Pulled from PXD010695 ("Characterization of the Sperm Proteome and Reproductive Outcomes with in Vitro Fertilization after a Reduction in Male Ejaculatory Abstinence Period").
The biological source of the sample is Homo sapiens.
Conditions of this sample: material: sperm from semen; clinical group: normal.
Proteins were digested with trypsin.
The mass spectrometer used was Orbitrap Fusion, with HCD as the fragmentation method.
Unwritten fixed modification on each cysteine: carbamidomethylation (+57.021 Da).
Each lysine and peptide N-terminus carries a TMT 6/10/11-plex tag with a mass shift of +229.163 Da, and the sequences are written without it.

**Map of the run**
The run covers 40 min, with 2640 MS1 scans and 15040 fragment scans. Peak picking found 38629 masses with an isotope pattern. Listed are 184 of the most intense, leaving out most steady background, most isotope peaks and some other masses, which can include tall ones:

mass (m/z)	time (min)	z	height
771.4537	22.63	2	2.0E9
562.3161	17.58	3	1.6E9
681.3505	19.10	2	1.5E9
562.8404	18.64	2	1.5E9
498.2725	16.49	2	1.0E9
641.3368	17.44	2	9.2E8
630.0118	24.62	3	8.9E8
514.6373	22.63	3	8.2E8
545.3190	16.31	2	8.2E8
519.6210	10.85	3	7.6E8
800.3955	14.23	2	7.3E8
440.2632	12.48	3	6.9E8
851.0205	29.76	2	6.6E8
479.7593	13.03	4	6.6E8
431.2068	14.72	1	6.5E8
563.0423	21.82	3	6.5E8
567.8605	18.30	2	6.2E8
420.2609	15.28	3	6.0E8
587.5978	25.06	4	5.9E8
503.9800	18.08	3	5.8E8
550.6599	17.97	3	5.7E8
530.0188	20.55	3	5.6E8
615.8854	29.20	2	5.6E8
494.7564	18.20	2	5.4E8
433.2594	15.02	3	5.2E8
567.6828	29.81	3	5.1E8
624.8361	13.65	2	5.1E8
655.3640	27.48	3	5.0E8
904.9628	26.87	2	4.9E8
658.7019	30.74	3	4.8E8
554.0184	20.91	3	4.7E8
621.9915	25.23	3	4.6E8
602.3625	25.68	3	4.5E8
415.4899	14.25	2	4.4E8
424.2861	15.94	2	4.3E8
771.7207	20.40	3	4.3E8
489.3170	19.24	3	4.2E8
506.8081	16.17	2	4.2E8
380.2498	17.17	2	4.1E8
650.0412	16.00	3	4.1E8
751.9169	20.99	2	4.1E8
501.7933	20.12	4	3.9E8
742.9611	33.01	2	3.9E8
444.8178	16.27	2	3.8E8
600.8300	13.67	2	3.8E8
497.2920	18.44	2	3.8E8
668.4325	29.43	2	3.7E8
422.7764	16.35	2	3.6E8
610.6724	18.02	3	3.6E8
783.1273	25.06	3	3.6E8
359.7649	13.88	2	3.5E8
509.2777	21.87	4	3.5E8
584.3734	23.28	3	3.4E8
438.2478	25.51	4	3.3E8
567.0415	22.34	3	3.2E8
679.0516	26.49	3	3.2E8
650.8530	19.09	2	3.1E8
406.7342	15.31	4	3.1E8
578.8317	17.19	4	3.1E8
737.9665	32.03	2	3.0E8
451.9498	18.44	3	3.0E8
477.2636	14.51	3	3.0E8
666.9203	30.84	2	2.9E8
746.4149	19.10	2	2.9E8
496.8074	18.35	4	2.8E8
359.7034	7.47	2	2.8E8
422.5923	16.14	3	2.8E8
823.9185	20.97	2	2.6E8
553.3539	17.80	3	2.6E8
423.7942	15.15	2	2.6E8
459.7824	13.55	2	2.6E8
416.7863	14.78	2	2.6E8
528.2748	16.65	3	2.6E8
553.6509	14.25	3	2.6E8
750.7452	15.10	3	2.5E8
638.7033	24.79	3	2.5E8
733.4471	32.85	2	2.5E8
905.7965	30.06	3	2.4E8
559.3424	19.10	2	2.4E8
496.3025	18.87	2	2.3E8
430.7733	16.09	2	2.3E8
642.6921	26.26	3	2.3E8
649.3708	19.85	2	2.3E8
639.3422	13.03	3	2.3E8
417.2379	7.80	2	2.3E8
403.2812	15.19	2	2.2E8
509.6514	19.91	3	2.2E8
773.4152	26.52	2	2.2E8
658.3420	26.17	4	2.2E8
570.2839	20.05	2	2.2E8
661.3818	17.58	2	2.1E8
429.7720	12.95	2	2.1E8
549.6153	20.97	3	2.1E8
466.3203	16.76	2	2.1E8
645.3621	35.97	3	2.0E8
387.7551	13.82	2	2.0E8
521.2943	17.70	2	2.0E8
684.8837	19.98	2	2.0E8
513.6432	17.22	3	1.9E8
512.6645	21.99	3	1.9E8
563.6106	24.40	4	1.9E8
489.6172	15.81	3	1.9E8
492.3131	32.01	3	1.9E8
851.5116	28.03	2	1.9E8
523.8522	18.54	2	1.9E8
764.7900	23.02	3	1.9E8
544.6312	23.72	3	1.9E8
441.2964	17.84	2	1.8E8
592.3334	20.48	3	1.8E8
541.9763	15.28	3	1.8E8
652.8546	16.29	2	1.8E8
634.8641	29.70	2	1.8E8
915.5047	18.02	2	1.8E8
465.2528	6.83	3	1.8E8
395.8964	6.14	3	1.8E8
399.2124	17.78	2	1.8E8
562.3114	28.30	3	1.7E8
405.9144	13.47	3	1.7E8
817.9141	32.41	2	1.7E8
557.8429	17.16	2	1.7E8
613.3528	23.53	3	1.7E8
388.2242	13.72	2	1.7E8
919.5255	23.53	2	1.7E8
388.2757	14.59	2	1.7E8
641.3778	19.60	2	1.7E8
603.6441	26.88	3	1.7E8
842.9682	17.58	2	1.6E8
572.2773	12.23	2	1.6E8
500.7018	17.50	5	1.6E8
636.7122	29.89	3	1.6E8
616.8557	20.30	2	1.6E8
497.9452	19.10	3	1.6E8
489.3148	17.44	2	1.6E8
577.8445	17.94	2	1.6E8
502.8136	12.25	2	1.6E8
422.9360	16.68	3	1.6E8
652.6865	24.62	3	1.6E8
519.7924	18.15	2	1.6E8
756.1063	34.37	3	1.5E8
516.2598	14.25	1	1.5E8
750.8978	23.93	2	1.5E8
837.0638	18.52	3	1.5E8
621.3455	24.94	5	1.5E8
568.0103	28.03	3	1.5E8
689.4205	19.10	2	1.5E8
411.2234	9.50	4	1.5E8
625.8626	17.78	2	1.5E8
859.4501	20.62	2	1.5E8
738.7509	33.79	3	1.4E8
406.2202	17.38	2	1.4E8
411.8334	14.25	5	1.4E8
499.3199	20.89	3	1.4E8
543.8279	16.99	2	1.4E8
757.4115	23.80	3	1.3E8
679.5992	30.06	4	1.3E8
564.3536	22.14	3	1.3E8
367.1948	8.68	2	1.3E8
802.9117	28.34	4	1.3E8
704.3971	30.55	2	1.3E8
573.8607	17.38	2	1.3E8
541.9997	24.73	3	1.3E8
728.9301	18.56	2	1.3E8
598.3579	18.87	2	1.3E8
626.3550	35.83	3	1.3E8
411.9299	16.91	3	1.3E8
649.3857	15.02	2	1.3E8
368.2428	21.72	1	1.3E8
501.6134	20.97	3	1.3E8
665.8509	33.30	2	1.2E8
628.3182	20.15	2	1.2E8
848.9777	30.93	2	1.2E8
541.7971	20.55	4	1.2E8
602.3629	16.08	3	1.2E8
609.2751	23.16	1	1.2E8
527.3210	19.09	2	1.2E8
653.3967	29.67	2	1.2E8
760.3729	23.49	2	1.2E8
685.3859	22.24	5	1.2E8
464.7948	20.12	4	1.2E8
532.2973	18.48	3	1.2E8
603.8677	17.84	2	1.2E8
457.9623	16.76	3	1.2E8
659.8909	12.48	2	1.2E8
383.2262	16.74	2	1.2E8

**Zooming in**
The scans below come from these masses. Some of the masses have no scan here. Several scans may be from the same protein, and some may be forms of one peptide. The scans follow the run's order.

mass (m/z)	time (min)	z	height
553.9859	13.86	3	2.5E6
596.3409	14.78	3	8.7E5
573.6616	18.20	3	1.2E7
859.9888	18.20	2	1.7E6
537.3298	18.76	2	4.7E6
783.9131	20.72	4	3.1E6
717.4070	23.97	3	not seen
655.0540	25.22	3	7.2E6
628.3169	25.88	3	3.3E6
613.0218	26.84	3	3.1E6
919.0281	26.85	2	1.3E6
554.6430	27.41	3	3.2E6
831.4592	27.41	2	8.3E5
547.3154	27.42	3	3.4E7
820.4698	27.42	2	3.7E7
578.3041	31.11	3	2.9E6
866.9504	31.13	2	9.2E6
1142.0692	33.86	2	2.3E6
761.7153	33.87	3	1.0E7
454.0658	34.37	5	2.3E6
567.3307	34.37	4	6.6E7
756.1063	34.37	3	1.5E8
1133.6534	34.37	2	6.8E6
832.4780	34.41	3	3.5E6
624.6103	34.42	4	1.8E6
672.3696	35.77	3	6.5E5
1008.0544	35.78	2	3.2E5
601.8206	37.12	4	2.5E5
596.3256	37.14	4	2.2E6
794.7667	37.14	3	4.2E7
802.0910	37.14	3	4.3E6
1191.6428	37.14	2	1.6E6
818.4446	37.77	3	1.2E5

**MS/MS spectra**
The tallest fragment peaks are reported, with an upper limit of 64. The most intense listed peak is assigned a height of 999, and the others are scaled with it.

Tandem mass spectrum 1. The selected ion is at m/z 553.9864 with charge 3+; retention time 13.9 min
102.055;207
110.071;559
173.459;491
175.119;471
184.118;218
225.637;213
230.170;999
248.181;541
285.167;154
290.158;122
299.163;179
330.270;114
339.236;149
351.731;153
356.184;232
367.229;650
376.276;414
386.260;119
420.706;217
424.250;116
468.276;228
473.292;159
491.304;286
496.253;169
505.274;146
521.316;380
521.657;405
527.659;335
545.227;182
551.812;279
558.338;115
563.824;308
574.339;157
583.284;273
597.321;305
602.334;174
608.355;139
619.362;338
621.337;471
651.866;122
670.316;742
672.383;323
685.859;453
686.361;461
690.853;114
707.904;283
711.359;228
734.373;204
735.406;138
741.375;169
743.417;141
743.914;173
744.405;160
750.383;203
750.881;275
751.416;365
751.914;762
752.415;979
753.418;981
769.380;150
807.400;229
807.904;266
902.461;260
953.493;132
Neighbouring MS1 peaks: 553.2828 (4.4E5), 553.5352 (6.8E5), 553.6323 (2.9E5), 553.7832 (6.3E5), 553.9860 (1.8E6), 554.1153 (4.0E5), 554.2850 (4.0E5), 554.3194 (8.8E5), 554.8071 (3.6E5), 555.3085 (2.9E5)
What each peak is: 175.12 y1 +R; 558.34 y5; 651.87 y9^2; 551.81 b5^2; 608.36 b6^2 +L; 672.38 b7^2 +Q; 707.90 b8^2 +A; 743.42 b9^2 +A; 102.06 E immonium; 230.17 whole tag; 743.91 b9^2 iso1
Candidates, best first: {"QKEEELQAAR": "probable"}
Apparently also in the isolation window: HTENEEDKVSSSSFR, charge 4, m/z 553.28; its peaks: 468.28 b2; 496.25 y4; 583.28 y5; 597.32 b3; 670.32 y6

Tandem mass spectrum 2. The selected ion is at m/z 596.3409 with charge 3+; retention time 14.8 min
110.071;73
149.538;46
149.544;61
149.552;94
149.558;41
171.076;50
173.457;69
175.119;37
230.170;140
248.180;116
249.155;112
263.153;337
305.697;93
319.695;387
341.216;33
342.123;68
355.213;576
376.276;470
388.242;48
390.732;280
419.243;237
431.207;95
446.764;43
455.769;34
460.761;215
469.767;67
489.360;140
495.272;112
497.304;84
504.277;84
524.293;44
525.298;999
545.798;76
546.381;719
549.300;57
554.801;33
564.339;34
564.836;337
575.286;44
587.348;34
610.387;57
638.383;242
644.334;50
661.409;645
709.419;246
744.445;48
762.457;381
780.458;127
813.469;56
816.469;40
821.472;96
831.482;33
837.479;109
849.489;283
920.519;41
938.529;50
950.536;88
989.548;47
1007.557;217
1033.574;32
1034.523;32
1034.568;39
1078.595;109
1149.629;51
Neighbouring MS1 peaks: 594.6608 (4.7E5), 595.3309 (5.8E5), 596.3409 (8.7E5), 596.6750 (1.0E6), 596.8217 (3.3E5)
What each peak is: 376.28 y1 +K; 489.36 y2 +I; 546.38 y3 +G; 661.41 y4 +N(+0.98); 762.46 y5 +T; 849.49 y6 +S; 950.54 y7 +T; 1007.56 y8 +G; 504.28 y8^2; 1078.60 y9 +A; 1149.63 y10 +A; 388.24 b2 +TG; 525.30 b3 +H; 263.15 b3^2; 638.38 b4 +I; 319.70 b4^2; 709.42 b5 +A; 355.21 b5^2; 780.46 b6 +A; 390.73 b6^2; 837.48 b7 +G; 419.24 b7^2; 938.53 b8 +T; 469.77 b8^2; 744.45 y5-H2O; 831.48 y6-H2O; 989.55 y8-H2O; 495.27 y8-H2O^2; 920.52 b8-H2O; 460.76 b8-H2O^2; 554.80 b10-H2O^2; 497.30 a3; 610.39 a4; 110.07 H immonium; 230.17 whole tag
Candidates, best first: {"TGHIAAGTSTN(+0.98)GIK": "confident"}

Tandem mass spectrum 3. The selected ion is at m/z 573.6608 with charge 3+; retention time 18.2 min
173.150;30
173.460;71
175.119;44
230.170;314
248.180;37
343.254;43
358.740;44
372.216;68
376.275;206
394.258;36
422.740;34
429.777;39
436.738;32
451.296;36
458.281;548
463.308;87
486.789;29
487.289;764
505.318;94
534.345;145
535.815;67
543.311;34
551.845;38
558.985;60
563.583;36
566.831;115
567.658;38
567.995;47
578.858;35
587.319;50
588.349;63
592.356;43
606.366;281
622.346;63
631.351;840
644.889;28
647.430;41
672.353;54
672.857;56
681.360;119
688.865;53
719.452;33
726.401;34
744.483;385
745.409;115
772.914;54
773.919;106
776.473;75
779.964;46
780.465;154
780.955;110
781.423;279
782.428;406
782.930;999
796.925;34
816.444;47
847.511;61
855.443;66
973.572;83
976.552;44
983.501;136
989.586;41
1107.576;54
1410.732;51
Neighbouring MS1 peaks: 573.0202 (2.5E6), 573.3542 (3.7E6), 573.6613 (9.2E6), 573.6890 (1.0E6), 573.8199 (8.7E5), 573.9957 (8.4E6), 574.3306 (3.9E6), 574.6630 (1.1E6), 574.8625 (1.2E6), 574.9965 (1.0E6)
What each peak is: 376.28 y1 +K; 505.32 y2 +E; 606.37 y3 +T; 719.45 y4 +I; 776.47 y5 +G; 847.51 y6 +A; 976.55 y7 +E; 566.83 y8^2 +R; 631.35 y9^2 +E; 688.87 y10^2 +D; 343.25 b1 +L; 458.28 b2 +D; 587.32 b3 +E; 372.22 b4^2 +R; 436.74 b5^2 +E; 672.35 b10^2; 622.35 y9-H2O^2; 726.40 b4-NH3; 855.44 b5-NH3; 983.50 b7-NH3; 567.66 parent-H2O^3; 230.17 whole tag; 568.00 parent-H2O^3 iso1; 672.86 b10^2 iso1
Candidates, best first: {"LDEREAGITEK": "confident"}
Apparently also in the isolation window: KEAADPLASK, charge 3, m/z 573.02; its peaks: 463.31 y2; 534.35 y3; 647.43 y4; 744.48 y5; 973.57 b5

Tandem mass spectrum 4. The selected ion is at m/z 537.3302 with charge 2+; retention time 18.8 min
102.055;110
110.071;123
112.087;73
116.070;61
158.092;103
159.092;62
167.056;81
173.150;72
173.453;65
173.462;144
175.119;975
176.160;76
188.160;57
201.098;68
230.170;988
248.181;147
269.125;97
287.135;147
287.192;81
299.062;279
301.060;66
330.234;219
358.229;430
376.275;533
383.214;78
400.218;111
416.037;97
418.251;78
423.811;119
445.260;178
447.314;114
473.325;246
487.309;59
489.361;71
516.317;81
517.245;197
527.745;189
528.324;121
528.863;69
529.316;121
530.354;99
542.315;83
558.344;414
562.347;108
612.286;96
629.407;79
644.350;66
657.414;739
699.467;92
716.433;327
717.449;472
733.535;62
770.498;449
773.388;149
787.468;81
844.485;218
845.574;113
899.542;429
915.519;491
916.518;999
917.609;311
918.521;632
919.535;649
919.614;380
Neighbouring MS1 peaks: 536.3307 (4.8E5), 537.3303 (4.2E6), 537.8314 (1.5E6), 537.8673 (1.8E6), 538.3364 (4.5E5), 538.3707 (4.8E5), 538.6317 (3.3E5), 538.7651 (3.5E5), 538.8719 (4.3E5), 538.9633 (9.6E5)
What each peak is: 175.12 y1 +R; 516.32 y4 +VLE; 716.43 y6 +SL; 358.23 b1 +Q; 445.26 b2 +S; 558.34 b3 +L; 657.41 b4 +V; 770.50 b5 +L; 899.54 b6 +E; 158.09 y1-NH3; 287.14 y2-NH3; 400.22 y3-NH3; 330.23 a1; 530.35 a3; 528.32 parent-H2O^2; 102.06 E immonium; 112.09 R-NH3 immonium; 230.17 whole tag
Candidates, best first: {"QSLVLER": "confident"}
Apparently also in the isolation window: TSPEELLNDHAR, charge 3, m/z 537.61; its peaks: 383.21 y3; 418.25 b2; 612.29 y5; 644.35 b4; 773.39 b5

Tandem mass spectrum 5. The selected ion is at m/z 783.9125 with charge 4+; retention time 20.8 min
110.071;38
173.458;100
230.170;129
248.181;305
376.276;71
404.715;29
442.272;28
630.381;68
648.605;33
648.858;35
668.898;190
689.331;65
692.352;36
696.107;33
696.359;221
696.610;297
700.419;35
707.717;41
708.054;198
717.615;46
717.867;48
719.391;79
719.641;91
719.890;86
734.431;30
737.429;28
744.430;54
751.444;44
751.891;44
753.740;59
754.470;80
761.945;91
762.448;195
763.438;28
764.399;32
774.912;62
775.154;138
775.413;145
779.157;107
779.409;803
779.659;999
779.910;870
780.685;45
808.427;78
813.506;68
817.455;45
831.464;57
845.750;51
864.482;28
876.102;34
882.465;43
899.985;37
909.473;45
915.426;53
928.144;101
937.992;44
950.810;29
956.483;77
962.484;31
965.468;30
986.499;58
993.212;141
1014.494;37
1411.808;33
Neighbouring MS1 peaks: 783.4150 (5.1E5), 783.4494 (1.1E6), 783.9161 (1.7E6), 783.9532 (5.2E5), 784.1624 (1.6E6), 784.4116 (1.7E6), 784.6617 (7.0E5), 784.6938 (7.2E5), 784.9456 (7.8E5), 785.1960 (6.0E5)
What each peak is: no ion series assigned
Candidates, best first: unassigned

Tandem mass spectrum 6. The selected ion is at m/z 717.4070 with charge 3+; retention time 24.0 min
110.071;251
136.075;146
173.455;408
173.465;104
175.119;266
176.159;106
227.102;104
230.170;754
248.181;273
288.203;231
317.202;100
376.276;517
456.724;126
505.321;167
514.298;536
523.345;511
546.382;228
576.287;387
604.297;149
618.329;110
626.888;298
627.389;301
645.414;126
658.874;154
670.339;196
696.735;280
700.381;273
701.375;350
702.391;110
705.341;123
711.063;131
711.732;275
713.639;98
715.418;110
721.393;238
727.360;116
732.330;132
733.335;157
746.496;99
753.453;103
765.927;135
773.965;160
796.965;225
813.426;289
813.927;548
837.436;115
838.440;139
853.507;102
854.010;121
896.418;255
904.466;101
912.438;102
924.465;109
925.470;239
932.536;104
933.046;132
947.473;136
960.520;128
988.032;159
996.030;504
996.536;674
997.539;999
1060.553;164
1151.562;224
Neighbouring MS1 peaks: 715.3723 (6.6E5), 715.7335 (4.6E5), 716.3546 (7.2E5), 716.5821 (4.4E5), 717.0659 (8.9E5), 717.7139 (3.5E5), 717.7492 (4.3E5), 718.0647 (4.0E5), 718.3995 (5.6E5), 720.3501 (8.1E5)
What each peak is: 376.28 y1 +K; 505.32 y2 +E; 721.39 y4 +SE; 773.97 y9^2; 604.30 b3 +MQD; 658.87 b7^2; 715.42 b8^2 +L; 711.73 parent-NH3^3; 230.17 whole tag
Candidates, best first: {"MQDKLNQLSEEK": "probable"}

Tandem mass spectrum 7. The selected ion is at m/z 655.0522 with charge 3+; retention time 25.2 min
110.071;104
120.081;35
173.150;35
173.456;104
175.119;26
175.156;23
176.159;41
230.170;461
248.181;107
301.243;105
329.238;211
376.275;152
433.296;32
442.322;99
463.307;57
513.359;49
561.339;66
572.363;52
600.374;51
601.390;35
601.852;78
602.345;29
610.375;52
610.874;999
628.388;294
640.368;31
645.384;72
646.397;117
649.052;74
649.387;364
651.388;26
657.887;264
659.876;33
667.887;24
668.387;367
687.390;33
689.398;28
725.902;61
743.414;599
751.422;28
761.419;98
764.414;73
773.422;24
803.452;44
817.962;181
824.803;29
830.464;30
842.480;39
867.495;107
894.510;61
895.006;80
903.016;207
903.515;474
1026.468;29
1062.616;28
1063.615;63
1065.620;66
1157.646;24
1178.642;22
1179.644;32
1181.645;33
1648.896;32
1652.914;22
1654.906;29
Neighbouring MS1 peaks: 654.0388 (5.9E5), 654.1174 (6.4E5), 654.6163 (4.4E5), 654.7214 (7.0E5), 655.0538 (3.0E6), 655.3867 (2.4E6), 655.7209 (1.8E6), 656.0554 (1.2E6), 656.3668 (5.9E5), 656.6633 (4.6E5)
What each peak is: 376.28 y1 +K; 463.31 y2 +S; 649.39 y3 +W; 764.41 y4 +D; 561.34 y5^2 +K; 610.87 y6^2 +V; 668.39 y7^2 +N(+0.98); 725.90 y8^2 +D; 761.42 y9^2 +A; 817.96 y10^2 +I; 329.24 b1 +V; 442.32 b2 +I; 513.36 b3 +A; 628.39 b4 +D; 743.41 b5 +N(+0.98); 842.48 b6 +V; 600.37 b7^2 +K; 657.89 b8^2 +D; 659.88 y7-NH3^2; 610.38 b4-H2O; 301.24 a1; 649.05 parent-H2O^3; 572.36 int N(+0.98)VK; 687.39 int DN(+0.98)VK; 230.17 whole tag
Candidates, best first: {"VIADN(+0.98)VKDWSK": "confident"}

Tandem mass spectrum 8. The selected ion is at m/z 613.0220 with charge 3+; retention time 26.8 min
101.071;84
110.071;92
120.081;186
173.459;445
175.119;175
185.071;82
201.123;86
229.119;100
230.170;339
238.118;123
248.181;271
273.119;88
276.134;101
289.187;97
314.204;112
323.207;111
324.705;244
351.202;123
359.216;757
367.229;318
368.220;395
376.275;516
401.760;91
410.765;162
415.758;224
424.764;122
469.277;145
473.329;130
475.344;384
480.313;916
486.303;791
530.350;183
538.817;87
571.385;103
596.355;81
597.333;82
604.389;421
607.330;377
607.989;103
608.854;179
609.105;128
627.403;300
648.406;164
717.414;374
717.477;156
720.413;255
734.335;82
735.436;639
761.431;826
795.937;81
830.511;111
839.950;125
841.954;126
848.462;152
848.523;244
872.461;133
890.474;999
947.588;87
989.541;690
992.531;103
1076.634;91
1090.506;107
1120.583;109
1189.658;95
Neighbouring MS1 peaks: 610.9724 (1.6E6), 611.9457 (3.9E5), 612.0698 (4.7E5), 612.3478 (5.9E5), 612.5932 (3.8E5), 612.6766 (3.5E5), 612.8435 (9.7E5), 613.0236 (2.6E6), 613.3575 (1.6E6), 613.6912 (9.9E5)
What each peak is: 175.12 y1 +R; 486.30 y4 +PTL; 761.43 y6 +FQ; 890.47 y7 +E; 989.54 y8 +V; 1189.66 y10 +SI; 367.23 b1 +H; 480.31 b2 +L; 289.19 b3^2 +P; 648.41 b4 +A; 324.71 b4^2; 735.44 b5 +S; 368.22 b5^2; 848.52 b6 +I; 424.76 b6^2; 947.59 b7 +V; 1076.63 b8 +E; 538.82 b8^2; 469.28 y4-NH3; 596.36 y5-H2O; 597.33 y5-NH3; 872.46 y7-H2O; 359.22 b5-H2O^2; 830.51 b6-H2O; 415.76 b6-H2O^2; 201.12 int SI; 229.12 int VE; 276.13 int FQ; 101.07 Q immonium; 110.07 H immonium; 120.08 F immonium; 230.17 whole tag
Candidates, best first: {"HLPASIVEFQPTLR": "confident"}

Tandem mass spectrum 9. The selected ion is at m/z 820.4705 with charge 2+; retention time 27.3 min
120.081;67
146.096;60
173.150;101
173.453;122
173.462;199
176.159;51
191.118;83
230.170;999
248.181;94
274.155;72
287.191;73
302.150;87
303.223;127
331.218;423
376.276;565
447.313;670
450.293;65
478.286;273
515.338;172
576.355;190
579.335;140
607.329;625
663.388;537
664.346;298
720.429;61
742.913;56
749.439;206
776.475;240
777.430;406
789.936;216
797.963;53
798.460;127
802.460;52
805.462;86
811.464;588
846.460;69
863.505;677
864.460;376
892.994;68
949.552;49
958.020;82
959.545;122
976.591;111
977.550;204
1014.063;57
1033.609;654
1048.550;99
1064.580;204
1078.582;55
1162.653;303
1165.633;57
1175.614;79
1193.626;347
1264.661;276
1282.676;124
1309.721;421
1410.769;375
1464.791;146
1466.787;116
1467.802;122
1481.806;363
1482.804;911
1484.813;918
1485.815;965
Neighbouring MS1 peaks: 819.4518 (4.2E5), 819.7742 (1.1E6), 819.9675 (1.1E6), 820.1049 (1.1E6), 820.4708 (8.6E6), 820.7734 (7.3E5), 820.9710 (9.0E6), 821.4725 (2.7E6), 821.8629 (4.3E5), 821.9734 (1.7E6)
What each peak is: 376.28 y1 +K; 447.31 y2 +A; 576.36 y3 +E; 663.39 y4 +S; 776.48 y5 +L; 863.51 y6 +S; 976.59 y7 +L; 1033.61 y8 +G; 1162.65 y9 +E; 1309.72 y10 +F; 331.22 b1 +T; 478.29 b2 +F; 607.33 b3 +E; 664.35 b4 +G; 777.43 b5 +L; 864.46 b6 +S; 977.55 b7 +L; 1064.58 b8 +S; 1193.63 b9 +E; 1264.66 b10 +A; 846.46 b6-H2O; 959.55 b7-H2O; 1175.61 b9-H2O; 303.22 a1; 450.29 a2; 579.34 a3; 749.44 a5; 949.55 a7; 1165.63 a9; 811.46 parent-H2O^2; 120.08 F immonium; 230.17 whole tag
Candidates, best first: {"TFEGLSLSEAK": "confident"}

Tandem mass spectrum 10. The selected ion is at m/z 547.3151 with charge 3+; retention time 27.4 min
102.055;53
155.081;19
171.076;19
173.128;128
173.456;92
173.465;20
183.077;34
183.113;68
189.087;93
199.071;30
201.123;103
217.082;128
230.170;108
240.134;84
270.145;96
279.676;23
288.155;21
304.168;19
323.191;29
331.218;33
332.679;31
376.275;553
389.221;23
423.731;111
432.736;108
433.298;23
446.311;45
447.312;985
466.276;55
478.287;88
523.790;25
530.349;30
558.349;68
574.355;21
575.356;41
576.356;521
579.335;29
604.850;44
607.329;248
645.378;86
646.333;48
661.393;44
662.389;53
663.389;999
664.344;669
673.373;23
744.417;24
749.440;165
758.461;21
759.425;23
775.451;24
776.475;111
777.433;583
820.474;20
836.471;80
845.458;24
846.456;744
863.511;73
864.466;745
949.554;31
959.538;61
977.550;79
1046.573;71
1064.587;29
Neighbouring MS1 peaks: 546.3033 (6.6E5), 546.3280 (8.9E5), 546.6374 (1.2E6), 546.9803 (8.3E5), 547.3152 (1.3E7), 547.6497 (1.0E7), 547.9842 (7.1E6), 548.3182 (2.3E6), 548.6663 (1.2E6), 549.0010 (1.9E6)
The same neutral mass as scan 9, at another charge and at about the same time. Recurring here: that scan's b7, b8, y1, y2, y3, y4, y5 and y6.
What each peak is: 376.28 y1 +K; 447.31 y2 +A; 576.36 y3 +E; 663.39 y4 +S; 776.48 y5 +L; 863.51 y6 +S; 331.22 b1 +T; 478.29 b2 +F; 607.33 b3 +E; 664.34 b4 +G; 777.43 b5 +L; 864.47 b6 +S; 977.55 b7 +L; 1064.59 b8 +S; 558.35 y3-H2O; 279.68 y3-H2O^2; 645.38 y4-H2O; 323.19 y4-H2O^2; 758.46 y5-H2O; 759.43 b5-H2O; 846.46 b6-H2O; 959.54 b7-H2O; 1046.57 b8-H2O; 579.34 a3; 749.44 a5; 836.47 a6; 949.55 a7; 820.47 parent^2; 173.13 int LS-CO; 183.11 int LS-H2O; 189.09 int SE-CO; 199.07 int SE-H2O; 201.12 int LS; 217.08 int SE; 270.15 int SLS-H2O; 288.16 int SLS; 102.06 E immonium; 230.17 whole tag
Candidates, best first: {"TFEGLSLSEAK": "confident"}

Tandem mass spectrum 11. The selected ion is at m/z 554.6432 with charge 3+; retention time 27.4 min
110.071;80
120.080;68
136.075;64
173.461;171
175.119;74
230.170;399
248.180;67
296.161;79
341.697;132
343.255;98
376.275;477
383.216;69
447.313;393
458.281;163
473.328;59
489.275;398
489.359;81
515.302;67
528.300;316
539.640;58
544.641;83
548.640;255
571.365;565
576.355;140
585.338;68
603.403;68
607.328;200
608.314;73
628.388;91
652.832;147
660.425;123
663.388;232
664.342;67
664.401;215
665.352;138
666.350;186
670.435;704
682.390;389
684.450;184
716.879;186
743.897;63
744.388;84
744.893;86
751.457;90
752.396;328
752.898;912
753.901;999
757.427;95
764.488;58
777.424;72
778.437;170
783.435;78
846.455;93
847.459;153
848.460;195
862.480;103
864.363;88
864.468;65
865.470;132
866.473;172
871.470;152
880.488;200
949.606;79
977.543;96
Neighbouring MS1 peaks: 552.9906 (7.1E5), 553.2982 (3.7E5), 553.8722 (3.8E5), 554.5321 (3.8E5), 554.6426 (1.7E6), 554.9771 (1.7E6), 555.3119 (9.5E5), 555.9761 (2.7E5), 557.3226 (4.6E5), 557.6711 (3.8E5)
Against scan 9, the neutral mass is about 21.98 Da heavier. Shared peaks include that scan's b3, b4, b5, b6, b7, y1 and y2.
What each peak is: 376.28 y1 +K; 447.31 y2 +A; 528.30 y8^2; 666.35 y10^2 +FE; 607.33 b3 +TFE; 664.34 b4 +G; 777.42 b5 +L; 864.47 b6 +S; 977.54 b7 +L; 846.46 b6-H2O; 548.64 parent-H2O^3; 120.08 F immonium; 230.17 whole tag
Candidates, best first: {"TFEGLSLSEAK, carrying a sodium ion in place of a proton (+21.982 Da) at an undetermined site": "probable"}

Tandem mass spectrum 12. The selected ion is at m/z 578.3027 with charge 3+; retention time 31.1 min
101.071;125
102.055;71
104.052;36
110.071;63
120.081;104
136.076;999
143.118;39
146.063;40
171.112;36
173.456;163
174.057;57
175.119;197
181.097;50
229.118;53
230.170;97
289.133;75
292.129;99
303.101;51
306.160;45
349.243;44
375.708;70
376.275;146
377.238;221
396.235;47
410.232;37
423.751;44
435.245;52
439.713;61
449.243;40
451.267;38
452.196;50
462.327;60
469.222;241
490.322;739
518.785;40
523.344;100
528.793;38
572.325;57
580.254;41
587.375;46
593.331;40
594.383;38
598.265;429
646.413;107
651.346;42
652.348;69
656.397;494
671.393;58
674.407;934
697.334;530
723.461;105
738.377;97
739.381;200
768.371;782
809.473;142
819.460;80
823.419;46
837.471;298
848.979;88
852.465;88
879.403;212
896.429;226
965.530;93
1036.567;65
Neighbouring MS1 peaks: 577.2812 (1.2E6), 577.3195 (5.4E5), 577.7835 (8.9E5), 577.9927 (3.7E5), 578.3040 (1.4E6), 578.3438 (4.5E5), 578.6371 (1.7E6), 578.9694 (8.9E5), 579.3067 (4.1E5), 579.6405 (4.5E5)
What each peak is: 175.12 y1 +R; 306.16 y2 +M; 469.22 y3 +Y; 598.27 y4 +E; 697.33 y5 +V; 768.37 y6 +A; 896.43 y7 +Q; 377.24 b1 +F; 490.32 b2 +L; 587.38 b3 +P; 674.41 b4 +S; 837.47 b5 +Y; 965.53 b6 +Q; 1036.57 b7 +A; 289.13 y2-NH3; 452.20 y3-NH3; 580.25 y4-H2O; 879.40 y7-NH3; 439.71 y7-H2O^2; 656.40 b4-H2O; 819.46 b5-H2O; 349.24 a1; 462.33 a2; 646.41 a4; 809.47 a5; 143.12 int AV-CO; 171.11 int AV; 229.12 int VE; 292.13 int YQ; 101.07 Q immonium; 102.06 E immonium; 104.05 M immonium; 120.08 F immonium; 136.08 Y immonium; 230.17 whole tag
Candidates, best first: {"FLPSYQAVEYMR": "confident"}

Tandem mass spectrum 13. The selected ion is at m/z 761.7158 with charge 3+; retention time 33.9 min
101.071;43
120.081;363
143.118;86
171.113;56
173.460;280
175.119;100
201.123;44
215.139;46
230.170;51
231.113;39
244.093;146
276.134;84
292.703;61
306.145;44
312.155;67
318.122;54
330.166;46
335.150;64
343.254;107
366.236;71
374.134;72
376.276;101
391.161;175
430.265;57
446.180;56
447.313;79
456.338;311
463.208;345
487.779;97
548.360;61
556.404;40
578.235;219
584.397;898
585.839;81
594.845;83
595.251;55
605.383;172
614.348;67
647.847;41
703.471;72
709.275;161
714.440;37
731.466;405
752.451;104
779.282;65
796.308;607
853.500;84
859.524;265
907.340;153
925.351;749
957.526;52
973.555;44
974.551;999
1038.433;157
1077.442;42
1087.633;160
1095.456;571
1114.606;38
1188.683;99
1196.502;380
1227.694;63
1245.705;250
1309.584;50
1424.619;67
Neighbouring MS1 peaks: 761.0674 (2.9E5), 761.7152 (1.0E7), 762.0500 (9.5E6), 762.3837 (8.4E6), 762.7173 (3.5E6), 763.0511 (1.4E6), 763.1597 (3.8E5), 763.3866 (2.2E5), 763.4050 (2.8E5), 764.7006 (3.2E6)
What each peak is: 175.12 y1 +R; 335.15 y2 +C; 463.21 y3 +Q; 578.24 y4 +D; 709.28 y5 +M; 796.31 y6 +S; 925.35 y7 +E; 1038.43 y8 +I; 1095.46 y9 +G; 1196.50 y10 +T; 1309.58 y11 +L; 1424.62 y12 +D; 343.25 b1 +L; 456.34 b2 +L; 584.40 b3 +Q; 731.47 b4 +F; 859.52 b5 +Q; 974.55 b6 +D; 1087.63 b7 +L; 1188.68 b8 +T; 1245.71 b9 +G; 318.12 y2-NH3; 446.18 y3-NH3; 779.28 y6-NH3; 907.34 y7-H2O; 1077.44 y9-H2O; 714.44 b4-NH3; 957.53 b6-NH3; 1227.69 b9-H2O; 556.40 a3; 703.47 a4; 143.12 int GI-CO; 171.11 int GI; 215.14 int LT; 244.09 int QD; 276.13 int QF; 312.16 int DLT-H2O; 330.17 int DLT; 391.16 int FQD; 101.07 Q immonium; 120.08 F immonium; 230.17 whole tag
Candidates, best first: {"LLQFQDLTGIESMDQCR": "confident"}

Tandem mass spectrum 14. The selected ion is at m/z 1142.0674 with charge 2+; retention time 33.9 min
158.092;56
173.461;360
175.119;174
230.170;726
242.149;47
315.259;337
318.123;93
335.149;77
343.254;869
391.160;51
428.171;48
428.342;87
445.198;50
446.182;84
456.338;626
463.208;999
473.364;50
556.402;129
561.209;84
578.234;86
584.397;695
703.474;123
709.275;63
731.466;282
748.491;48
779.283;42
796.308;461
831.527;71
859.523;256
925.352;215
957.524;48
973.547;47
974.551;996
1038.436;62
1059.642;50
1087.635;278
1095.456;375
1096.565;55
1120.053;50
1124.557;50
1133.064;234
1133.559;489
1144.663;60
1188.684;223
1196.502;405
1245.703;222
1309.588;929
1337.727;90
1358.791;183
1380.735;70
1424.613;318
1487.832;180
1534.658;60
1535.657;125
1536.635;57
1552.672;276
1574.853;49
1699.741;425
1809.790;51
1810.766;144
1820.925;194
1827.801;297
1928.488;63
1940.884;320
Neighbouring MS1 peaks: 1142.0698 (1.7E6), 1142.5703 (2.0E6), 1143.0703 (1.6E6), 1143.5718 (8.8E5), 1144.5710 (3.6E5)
Same neutral mass as scan 13, at another charge and at about the same time. The peaks in common include scan 13's y5, y6, y7, y8, y9, y10, y11 and y12.
What each peak is: 175.12 y1 +R; 335.15 y2 +C; 463.21 y3 +Q; 578.23 y4 +D; 709.28 y5 +M; 796.31 y6 +S; 925.35 y7 +E; 1038.44 y8 +I; 1095.46 y9 +G; 1196.50 y10 +T; 1309.59 y11 +L; 1424.61 y12 +D; 1552.67 y13 +Q; 1699.74 y14 +F; 1827.80 y15 +Q; 1940.88 y16 +L; 343.25 b1 +L; 456.34 b2 +L; 584.40 b3 +Q; 731.47 b4 +F; 859.52 b5 +Q; 974.55 b6 +D; 1087.64 b7 +L; 1188.68 b8 +T; 1245.70 b9 +G; 1358.79 b10 +I; 1487.83 b11 +E; 1574.85 b12 +S; 1820.93 b14 +MD; 158.09 y1-NH3; 318.12 y2-NH3; 445.20 y3-H2O; 446.18 y3-NH3; 561.21 y4-NH3; 779.28 y6-NH3; 1534.66 y13-H2O; 1535.66 y13-NH3; 1809.79 y15-H2O; 1810.77 y15-NH3; 957.52 b6-NH3; 315.26 a1; 428.34 a2; 556.40 a3; 703.47 a4; 831.53 a5; 1059.64 a7; 1133.06 parent-H2O^2; 1133.56 parent-NH3^2; 242.15 int LQ; 391.16 int FQD; 230.17 whole tag
Candidates, best first: {"LLQFQDLTGIESMDQCR": "confident"}

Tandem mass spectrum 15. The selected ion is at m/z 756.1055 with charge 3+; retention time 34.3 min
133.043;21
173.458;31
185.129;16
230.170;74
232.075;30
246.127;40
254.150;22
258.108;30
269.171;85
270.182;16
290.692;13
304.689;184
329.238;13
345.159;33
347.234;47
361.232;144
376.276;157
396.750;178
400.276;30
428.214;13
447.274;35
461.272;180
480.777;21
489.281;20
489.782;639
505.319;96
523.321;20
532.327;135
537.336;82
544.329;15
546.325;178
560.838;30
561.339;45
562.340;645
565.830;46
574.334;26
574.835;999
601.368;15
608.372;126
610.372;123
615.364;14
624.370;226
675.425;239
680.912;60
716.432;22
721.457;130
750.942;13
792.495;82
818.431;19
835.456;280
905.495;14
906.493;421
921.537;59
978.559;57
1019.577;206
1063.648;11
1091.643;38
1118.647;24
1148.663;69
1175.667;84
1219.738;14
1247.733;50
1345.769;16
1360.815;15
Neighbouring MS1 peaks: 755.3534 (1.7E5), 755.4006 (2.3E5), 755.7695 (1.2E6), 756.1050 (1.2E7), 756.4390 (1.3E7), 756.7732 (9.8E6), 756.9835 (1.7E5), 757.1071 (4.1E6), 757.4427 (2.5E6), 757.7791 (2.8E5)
What each peak is: 376.28 y1 +K; 505.32 y2 +E; 562.34 y3 +G; 675.43 y4 +I; 835.46 y5 +C; 906.49 y6 +A; 1019.58 y7 +I; 1118.65 y8 +V; 1175.67 y9 +G; 1345.77 y11 +GL; 329.24 b1 +V; 400.28 b2 +A; 537.34 b3 +H; 269.17 b3^2; 608.37 b4 +A; 304.69 b4^2; 721.46 b5 +L; 361.23 b5^2; 792.50 b6 +A; 396.75 b6^2; 921.54 b7 +E; 461.27 b7^2; 978.56 b8 +G; 489.78 b8^2; 1091.64 b9 +L; 546.33 b9^2; 1148.66 b10 +G; 574.84 b10^2; 1247.73 b11 +V; 624.37 b11^2; 1360.82 b12 +I; 680.91 b12^2; 716.43 b13^2 +A; 544.33 y3-H2O; 818.43 y5-NH3; 480.78 b8-H2O^2; 565.83 b10-H2O^2; 615.36 b11-H2O^2; 1063.65 a9; 1219.74 a11; 185.13 int AL; 232.08 int AC; 258.11 int AEG; 270.18 int LGV; 345.16 int IAC; 133.04 C(cam) immonium; 230.17 whole tag
Candidates, best first: {"VAHALAEGLGVIACIGEK": "confident"}

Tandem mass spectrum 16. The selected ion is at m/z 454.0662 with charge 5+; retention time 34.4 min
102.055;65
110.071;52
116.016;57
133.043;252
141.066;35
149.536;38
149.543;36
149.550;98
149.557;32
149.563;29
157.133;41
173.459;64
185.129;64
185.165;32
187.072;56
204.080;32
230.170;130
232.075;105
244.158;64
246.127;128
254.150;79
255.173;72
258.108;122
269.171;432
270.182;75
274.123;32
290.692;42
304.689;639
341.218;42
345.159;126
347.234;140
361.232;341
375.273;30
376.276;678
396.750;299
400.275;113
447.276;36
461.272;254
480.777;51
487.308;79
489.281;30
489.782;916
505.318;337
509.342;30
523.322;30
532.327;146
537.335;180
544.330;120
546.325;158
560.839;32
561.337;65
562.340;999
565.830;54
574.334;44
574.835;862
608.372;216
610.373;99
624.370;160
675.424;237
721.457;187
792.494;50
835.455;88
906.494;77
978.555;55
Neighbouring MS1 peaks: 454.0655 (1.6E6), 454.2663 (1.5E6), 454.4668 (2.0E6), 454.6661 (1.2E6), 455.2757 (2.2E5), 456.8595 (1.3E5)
The same neutral mass as scan 15, in a different charge state and at about the same time. Shared peaks include scan 15's b10^2, b11^2, y1, y2, y3, y4, y5 and y6.
What each peak is: 376.28 y1 +K; 505.32 y2 +E; 562.34 y3 +G; 675.42 y4 +I; 835.46 y5 +C; 906.49 y6 +A; 400.28 b2 +VA; 537.34 b3 +H; 269.17 b3^2; 608.37 b4 +A; 304.69 b4^2; 721.46 b5 +L; 361.23 b5^2; 792.49 b6 +A; 396.75 b6^2; 461.27 b7^2 +E; 978.56 b8 +G; 489.78 b8^2; 546.33 b9^2 +L; 574.84 b10^2 +G; 624.37 b11^2 +V; 487.31 y2-H2O; 244.16 y2-H2O^2; 544.33 y3-H2O; 480.78 b8-H2O^2; 565.83 b10-H2O^2; 509.34 a3; 157.13 int AL-CO; 185.13 int AL; 187.07 int EG; 204.08 int AC-CO; 232.08 int AC; 246.13 int CI-CO; 258.11 int AEG; 270.18 int LGV; 274.12 int CI; 341.22 int GVIA; 345.16 int IAC; 102.06 E immonium; 110.07 H immonium; 133.04 C(cam) immonium; 230.17 whole tag
Candidates, best first: {"VAHALAEGLGVIACIGEK": "confident"}

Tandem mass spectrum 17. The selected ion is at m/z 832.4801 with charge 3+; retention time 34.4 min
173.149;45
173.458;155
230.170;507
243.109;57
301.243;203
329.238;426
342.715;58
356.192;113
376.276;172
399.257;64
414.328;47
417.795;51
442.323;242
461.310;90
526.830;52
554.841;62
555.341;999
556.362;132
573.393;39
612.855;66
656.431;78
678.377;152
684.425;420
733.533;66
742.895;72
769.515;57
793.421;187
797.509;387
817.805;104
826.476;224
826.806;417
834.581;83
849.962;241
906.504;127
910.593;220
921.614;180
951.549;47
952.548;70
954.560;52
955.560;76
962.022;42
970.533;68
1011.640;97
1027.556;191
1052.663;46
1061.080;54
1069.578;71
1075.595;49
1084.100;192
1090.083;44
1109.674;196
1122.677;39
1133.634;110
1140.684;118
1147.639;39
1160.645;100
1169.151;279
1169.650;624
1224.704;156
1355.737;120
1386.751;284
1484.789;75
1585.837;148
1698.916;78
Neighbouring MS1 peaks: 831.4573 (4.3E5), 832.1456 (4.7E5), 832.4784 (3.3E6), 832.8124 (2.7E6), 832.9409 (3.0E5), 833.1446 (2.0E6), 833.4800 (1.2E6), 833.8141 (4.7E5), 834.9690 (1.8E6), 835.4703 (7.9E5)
What each peak is: 376.28 y1 +K; 733.53 y2 +K; 834.58 y3 +T; 417.80 y3^2; 921.61 y4 +S; 461.31 y4^2; 1052.66 y5 +M; 526.83 y5^2; 1109.67 y6 +G; 555.34 y6^2; 1224.70 y7 +D; 612.86 y7^2; 1355.74 y8 +M; 678.38 y8^2; 1484.79 y9 +E; 742.90 y9^2; 1585.84 y10 +T; 793.42 y10^2; 1698.92 y11 +L; 849.96 y11^2; 906.50 y12^2 +I; 970.53 y13^2 +Q; 1027.56 y14^2 +N; 1084.10 y15^2 +I; 329.24 b1 +V; 442.32 b2 +I; 556.36 b3 +N; 684.43 b4 +Q; 797.51 b5 +I; 910.59 b6 +L; 1011.64 b7 +T; 1140.68 b8 +E; 1386.75 b10 +MD; 962.02 y13-NH3^2; 1122.68 b8-H2O; 301.24 a1; 414.33 a2; 656.43 a4; 769.52 a5; 826.48 parent-H2O^3; 826.81 parent-NH3^3; 243.11 int NQ; 356.19 int INQ; 230.17 whole tag
Candidates, best first: {"VINQILTEMDGMSTKK": "confident"}

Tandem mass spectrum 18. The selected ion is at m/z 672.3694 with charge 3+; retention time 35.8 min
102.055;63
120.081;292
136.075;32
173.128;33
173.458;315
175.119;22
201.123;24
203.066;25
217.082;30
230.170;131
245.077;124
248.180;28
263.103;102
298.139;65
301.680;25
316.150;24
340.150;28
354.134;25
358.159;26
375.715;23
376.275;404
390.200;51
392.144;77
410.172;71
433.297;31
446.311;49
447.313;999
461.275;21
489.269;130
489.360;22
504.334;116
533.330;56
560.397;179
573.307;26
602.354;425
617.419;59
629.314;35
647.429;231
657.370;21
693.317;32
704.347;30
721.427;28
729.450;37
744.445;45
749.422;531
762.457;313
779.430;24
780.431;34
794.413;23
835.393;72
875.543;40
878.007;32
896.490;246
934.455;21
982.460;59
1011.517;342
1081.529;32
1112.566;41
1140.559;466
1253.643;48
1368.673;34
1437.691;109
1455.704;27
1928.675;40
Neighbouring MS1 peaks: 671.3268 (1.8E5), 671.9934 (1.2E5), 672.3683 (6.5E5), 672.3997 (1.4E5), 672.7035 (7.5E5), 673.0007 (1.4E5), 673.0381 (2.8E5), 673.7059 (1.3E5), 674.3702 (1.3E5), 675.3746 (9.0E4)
What each peak is: 376.28 y1 +K; 447.31 y2 +A; 560.40 y3 +I; 647.43 y4 +S; 762.46 y5 +D; 875.54 y6 +L; 390.20 b1 +C; 489.27 b2 +V; 602.35 b3 +L; 749.42 b4 +F; 896.49 b5 +F; 1011.52 b6 +D; 1140.56 b7 +E; 1253.64 b8 +L; 1368.67 b9 +D; 1455.70 b10 +S; 744.45 y5-H2O; 1437.69 b10-H2O; 461.28 a2; 721.43 a4; 1112.57 a7; 173.13 int SI-CO; 201.12 int SI; 203.07 int DS; 217.08 int DE-CO; 245.08 int DE; 263.10 int FD; 298.14 int LDS-H2O; 316.15 int LDS; 340.15 int DEL-H2O; 358.16 int DEL; 392.14 int FDE; 410.17 int FFD; 102.06 E immonium; 120.08 F immonium; 230.17 whole tag
Candidates, best first: {"CVLFFDELDSIAK": "confident"}

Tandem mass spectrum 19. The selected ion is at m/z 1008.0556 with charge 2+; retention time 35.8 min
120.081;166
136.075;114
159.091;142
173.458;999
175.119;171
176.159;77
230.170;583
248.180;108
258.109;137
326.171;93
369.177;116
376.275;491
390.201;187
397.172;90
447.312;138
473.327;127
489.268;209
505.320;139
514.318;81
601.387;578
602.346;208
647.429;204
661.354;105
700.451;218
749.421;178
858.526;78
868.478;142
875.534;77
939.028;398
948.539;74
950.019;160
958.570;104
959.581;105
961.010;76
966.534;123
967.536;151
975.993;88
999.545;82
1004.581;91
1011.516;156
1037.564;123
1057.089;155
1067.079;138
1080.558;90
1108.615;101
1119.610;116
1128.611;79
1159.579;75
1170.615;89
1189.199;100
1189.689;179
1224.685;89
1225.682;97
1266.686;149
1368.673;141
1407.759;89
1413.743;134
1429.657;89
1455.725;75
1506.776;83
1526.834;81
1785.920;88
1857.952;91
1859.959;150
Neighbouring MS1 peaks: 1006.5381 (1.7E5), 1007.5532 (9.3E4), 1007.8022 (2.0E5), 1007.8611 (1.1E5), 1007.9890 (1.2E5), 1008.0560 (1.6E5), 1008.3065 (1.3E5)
The same neutral mass as scan 18, in a different charge state and at about the same time. Shared peaks include that scan's b2, b4, b6, b9, y1, y2, y4 and y6.
What each peak is: 376.28 y1 +K; 447.31 y2 +A; 647.43 y4 +SI; 875.53 y6 +LD; 1004.58 y7 +E; 1119.61 y8 +D; 1266.69 y9 +F; 1413.74 y10 +F; 1526.83 y11 +L; 390.20 b1 +C; 489.27 b2 +V; 749.42 b4 +LF; 1011.52 b6 +FD; 1368.67 b9 +ELD; 999.55 parent-NH3^2; 120.08 F immonium; 230.17 whole tag
Candidates, best first: {"CVLFFDELDSIAK": "probable"}

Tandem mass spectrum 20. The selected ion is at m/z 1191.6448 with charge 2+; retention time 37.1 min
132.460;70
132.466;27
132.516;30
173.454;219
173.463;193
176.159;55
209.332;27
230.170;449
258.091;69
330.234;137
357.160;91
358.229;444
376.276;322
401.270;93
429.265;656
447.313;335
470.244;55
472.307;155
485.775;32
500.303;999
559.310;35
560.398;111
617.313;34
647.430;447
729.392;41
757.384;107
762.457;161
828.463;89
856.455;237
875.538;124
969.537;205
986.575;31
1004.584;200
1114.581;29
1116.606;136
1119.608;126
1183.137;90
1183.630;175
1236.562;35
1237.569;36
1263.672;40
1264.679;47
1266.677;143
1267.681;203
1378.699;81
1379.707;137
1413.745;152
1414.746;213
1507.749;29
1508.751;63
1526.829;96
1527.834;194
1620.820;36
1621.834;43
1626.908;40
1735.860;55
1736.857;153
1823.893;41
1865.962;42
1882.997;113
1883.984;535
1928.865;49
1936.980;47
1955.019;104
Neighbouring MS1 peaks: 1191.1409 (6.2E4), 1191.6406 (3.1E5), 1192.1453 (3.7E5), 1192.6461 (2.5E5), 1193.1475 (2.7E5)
Compared with scan 19, the neutral mass is about 367.18 Da heavier. The peaks in common include that scan's y2, y4, y6, y7, y8, y9, y10 and y11. Shifted by that mass: scan 19's b1 to 757.38 (b5 here), b2 to 856.46 (b6 here), b4 to 1116.61 (b8 here), b6 to 1378.70 (b10 here), b9 to 1735.86 (b13 here).
What each peak is: 376.28 y1 +K; 447.31 y2 +A; 560.40 y3 +I; 647.43 y4 +S; 762.46 y5 +D; 875.54 y6 +L; 1004.58 y7 +E; 1119.61 y8 +D; 1266.68 y9 +F; 1413.75 y10 +F; 1526.83 y11 +L; 1883.00 y14 +PCV; 358.23 b1 +Q; 429.27 b2 +A; 500.30 b3 +A; 757.38 b5 +PC; 856.46 b6 +V; 969.54 b7 +L; 1116.61 b8 +F; 1263.67 b9 +F; 1378.70 b10 +D; 1507.75 b11 +E; 1620.82 b12 +L; 1735.86 b13 +D; 986.58 y7-H2O; 1865.96 y14-NH3; 1936.98 y15-NH3; 330.23 a1; 401.27 a2; 472.31 a3; 729.39 a5; 828.46 a6; 1183.14 parent-NH3^2; 258.09 int PC; 357.16 int PCV; 470.24 int PCVL; 617.31 int PCVLF; 230.17 whole tag; 1183.63 parent-NH3^2 iso1; 1264.68 b9 iso1; 1267.68 y9 iso1; 1414.75 y10 iso1; 1621.83 b12 iso1
Candidates, best first: {"QAAPCVLFFDELDSIAK": "confident"}

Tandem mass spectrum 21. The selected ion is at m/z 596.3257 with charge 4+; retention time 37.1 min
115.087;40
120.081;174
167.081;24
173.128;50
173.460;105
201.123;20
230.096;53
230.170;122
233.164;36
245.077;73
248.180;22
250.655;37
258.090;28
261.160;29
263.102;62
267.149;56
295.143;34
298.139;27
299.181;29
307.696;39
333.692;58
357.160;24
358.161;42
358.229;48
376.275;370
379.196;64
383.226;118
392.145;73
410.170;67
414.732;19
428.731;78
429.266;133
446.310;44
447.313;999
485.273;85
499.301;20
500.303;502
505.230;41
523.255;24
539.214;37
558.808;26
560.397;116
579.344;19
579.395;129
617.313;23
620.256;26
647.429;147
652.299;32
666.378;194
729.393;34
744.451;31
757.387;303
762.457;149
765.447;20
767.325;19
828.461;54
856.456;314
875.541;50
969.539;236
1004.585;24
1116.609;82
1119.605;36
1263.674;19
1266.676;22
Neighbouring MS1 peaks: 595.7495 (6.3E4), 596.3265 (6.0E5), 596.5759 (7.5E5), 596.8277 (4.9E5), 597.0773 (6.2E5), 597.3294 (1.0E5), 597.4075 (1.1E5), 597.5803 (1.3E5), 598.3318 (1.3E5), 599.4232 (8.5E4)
The same neutral mass as scan 20, at another charge and at about the same time. Shared peaks include scan 20's y2, y3, y4, y5, y6, y7, y8 and y9.
What each peak is: 376.28 y1 +K; 447.31 y2 +A; 560.40 y3 +I; 647.43 y4 +S; 762.46 y5 +D; 875.54 y6 +L; 1004.59 y7 +E; 1119.61 y8 +D; 1266.68 y9 +F; 358.23 b1 +Q; 429.27 b2 +A; 500.30 b3 +A; 757.39 b5 +PC; 856.46 b6 +V; 969.54 b7 +L; 1116.61 b8 +F; 1263.67 b9 +F; 744.45 y5-H2O; 579.34 b4-H2O; 729.39 a5; 828.46 a6; 173.13 int SI-CO; 201.12 int SI; 230.10 int PC-CO; 233.16 int LF-CO; 245.08 int DE; 258.09 int PC; 261.16 int LF; 263.10 int FD; 267.15 int FF-CO; 295.14 int FF; 357.16 int PCV; 358.16 int DEL; 392.15 int FDE; 410.17 int FFD; 505.23 int FDEL; 523.26 int LFFD; 539.21 int FFDE; 617.31 int PCVLF; 120.08 F immonium; 230.17 whole tag
Candidates, best first: {"QAAPCVLFFDELDSIAK": "confident"}

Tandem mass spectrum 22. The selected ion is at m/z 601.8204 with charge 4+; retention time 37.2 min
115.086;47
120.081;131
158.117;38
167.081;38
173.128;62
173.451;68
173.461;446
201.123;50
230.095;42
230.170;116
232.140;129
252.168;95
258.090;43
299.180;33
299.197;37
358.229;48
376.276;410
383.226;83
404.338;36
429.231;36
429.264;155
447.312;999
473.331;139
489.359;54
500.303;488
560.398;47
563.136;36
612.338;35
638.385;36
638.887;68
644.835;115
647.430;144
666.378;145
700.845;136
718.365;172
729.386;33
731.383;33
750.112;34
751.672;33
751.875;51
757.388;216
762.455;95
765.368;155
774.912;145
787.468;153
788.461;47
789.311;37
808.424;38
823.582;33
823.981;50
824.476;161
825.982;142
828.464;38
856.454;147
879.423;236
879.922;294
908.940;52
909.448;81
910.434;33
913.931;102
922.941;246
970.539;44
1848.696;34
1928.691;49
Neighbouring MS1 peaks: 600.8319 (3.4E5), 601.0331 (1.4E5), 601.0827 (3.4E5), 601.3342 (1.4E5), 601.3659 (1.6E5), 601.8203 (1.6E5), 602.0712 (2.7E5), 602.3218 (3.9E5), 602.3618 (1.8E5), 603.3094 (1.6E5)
Compared with scan 20, the neutral mass is about 21.98 Da heavier. Shared peaks include that scan's b3, b5, b6, y1, y2, y3, y4 and y5.
What each peak is: 376.28 y1 +K; 447.31 y2 +A; 560.40 y3 +I; 647.43 y4 +S; 762.46 y5 +D; 644.84 y9^2; 718.37 y10^2 +F; 774.91 y11^2 +L; 358.23 b1 +Q; 429.26 b2 +A; 500.30 b3 +A; 757.39 b5 +PC; 856.45 b6 +V; 828.46 a6; 173.13 int SI-CO; 201.12 int SI; 230.10 int PC-CO; 258.09 int PC; 429.23 int LDSI; 120.08 F immonium; 230.17 whole tag
Candidates, best first: {"QAAPCVLFFDELDSIAK with a sodium ion in place of a proton (+21.982 Da); the site is not settled": "probable"}

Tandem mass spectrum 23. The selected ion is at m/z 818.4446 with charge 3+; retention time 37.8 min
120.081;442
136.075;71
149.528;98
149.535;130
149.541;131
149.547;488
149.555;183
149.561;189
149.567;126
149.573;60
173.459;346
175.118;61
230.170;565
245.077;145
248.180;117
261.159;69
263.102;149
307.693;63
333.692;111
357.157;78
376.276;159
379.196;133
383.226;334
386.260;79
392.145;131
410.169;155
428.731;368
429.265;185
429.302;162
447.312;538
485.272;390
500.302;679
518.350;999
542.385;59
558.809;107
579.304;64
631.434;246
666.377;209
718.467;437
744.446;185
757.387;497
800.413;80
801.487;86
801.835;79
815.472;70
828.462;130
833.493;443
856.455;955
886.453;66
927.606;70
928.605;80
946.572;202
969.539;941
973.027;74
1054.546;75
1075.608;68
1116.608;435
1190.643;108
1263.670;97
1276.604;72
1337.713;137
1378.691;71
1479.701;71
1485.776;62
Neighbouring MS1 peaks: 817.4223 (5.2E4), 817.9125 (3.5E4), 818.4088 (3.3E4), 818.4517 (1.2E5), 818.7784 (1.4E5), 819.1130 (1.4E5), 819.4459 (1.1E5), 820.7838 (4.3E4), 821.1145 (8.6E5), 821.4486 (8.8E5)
Compared with scan 20, this peptide measures about 71.04 Da heavier. Recurring here: that scan's b2, b3, b5, b6, b7, b8, b9 and b10. Moved by the same mass: scan 20's y1 to 447.31 (y2 here), y2 to 518.35 (y3 here), y3 to 631.43 (y4 here), y4 to 718.47 (y5 here), y5 to 833.49 (y6 here).
What each peak is: 447.31 y2 +KA; 518.35 y3 +A; 631.43 y4 +I; 718.47 y5 +S; 833.49 y6 +D; 946.57 y7 +L; 1190.64 y9 +DE; 1337.71 y10 +F; 429.27 b2 +QA; 500.30 b3 +A; 757.39 b5 +PC; 856.46 b6 +V; 969.54 b7 +L; 1116.61 b8 +F; 1263.67 b9 +F; 1378.69 b10 +D; 429.30 y2-H2O; 828.46 a6; 245.08 int DE; 261.16 int LF; 263.10 int FD; 357.16 int PCV; 392.15 int FDE; 410.17 int FFD; 542.39 int IAK; 120.08 F immonium; 230.17 whole tag
Candidates, best first: {"QAAPCVLFFDELDSIAKA": "confident"}

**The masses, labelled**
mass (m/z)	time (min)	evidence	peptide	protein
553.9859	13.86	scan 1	QKEEELQAAR	CCDC40
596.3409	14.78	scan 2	TGHIAAGTSTN(+0.98)GIK	AGA
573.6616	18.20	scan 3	LDEREAGITEK	TPI1
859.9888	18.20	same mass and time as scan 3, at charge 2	LDEREAGITEK	TPI1
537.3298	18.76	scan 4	QSLVLER	CCDC40
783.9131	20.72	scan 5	unknown	-
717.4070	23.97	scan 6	MQDKLNQLSEEK	CCDC40
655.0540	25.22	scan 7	VIADN(+0.98)VKDWSK	TPI1
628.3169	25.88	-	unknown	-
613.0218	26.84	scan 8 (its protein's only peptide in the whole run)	HLPASIVEFQPTLR	COG1 (rests on one peptide)
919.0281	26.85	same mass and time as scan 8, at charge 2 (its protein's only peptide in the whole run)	HLPASIVEFQPTLR	COG1 (rests on one peptide)
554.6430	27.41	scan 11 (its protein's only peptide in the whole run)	TFEGLSLSEAK with a sodium ion in place of a proton (+21.982 Da); the site is not settled	RSPH9 (rests on one peptide)
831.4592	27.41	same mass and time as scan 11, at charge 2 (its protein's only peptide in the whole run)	TFEGLSLSEAK with a sodium ion in place of a proton (+21.982 Da) (unlocalised)	RSPH9 (rests on one peptide)
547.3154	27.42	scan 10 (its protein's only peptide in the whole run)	TFEGLSLSEAK	RSPH9 (rests on one peptide)
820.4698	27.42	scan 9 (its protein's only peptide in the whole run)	TFEGLSLSEAK	RSPH9 (rests on one peptide)
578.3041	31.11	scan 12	FLPSYQAVEYMR	AGA
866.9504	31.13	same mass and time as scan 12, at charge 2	FLPSYQAVEYMR	AGA
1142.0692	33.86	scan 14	LLQFQDLTGIESMDQCR	FAF2
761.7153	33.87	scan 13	LLQFQDLTGIESMDQCR	FAF2
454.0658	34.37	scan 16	VAHALAEGLGVIACIGEK	TPI1
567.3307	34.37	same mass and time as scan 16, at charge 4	VAHALAEGLGVIACIGEK	TPI1
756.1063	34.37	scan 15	VAHALAEGLGVIACIGEK	TPI1
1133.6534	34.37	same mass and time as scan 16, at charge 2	VAHALAEGLGVIACIGEK	TPI1
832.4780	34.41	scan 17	VINQILTEMDGMSTKK	VCP
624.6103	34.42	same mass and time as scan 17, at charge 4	VINQILTEMDGMSTKK	VCP
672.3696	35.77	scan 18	CVLFFDELDSIAK	VCP
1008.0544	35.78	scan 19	CVLFFDELDSIAK	VCP
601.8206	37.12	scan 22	QAAPCVLFFDELDSIAK with a sodium ion in place of a proton (+21.982 Da) (unlocalised)	VCP
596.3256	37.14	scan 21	QAAPCVLFFDELDSIAK	VCP
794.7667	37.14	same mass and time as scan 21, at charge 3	QAAPCVLFFDELDSIAK	VCP
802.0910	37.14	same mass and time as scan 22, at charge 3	QAAPCVLFFDELDSIAK + a sodium ion in place of a proton (+21.982 Da) (site open)	VCP
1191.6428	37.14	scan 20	QAAPCVLFFDELDSIAK	VCP
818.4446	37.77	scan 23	QAAPCVLFFDELDSIAKA	VCP

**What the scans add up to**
- Scans 1, 4 and 6: 3 peptides of Coiled-coil domain-containing protein 40 (CCDC40, Q4G0X9). These scans cover residues 361-370, 882-893 and 1091-1097 of its 1142 residues.
- Scans 2 and 12: 2 peptides of N(4)-(beta-N-acetylglucosaminyl)-L-asparaginase (AGA, P20933). These scans cover residues 215-228 and 266-277 of its 346 residues.
- Scans 3, 7, 15 and 16: 3 peptides of Triosephosphate isomerase (TPI1, P60174). These scans cover residues 114-142 and 150-160 of its 249 residues.
- Scans 17, 18, 19, 20, 21, 22 and 23: 4 peptides of Transitional endoplasmic reticulum ATPase (VCP, P55072). These scans cover residues 568-585 and 600-615 of its 806 residues.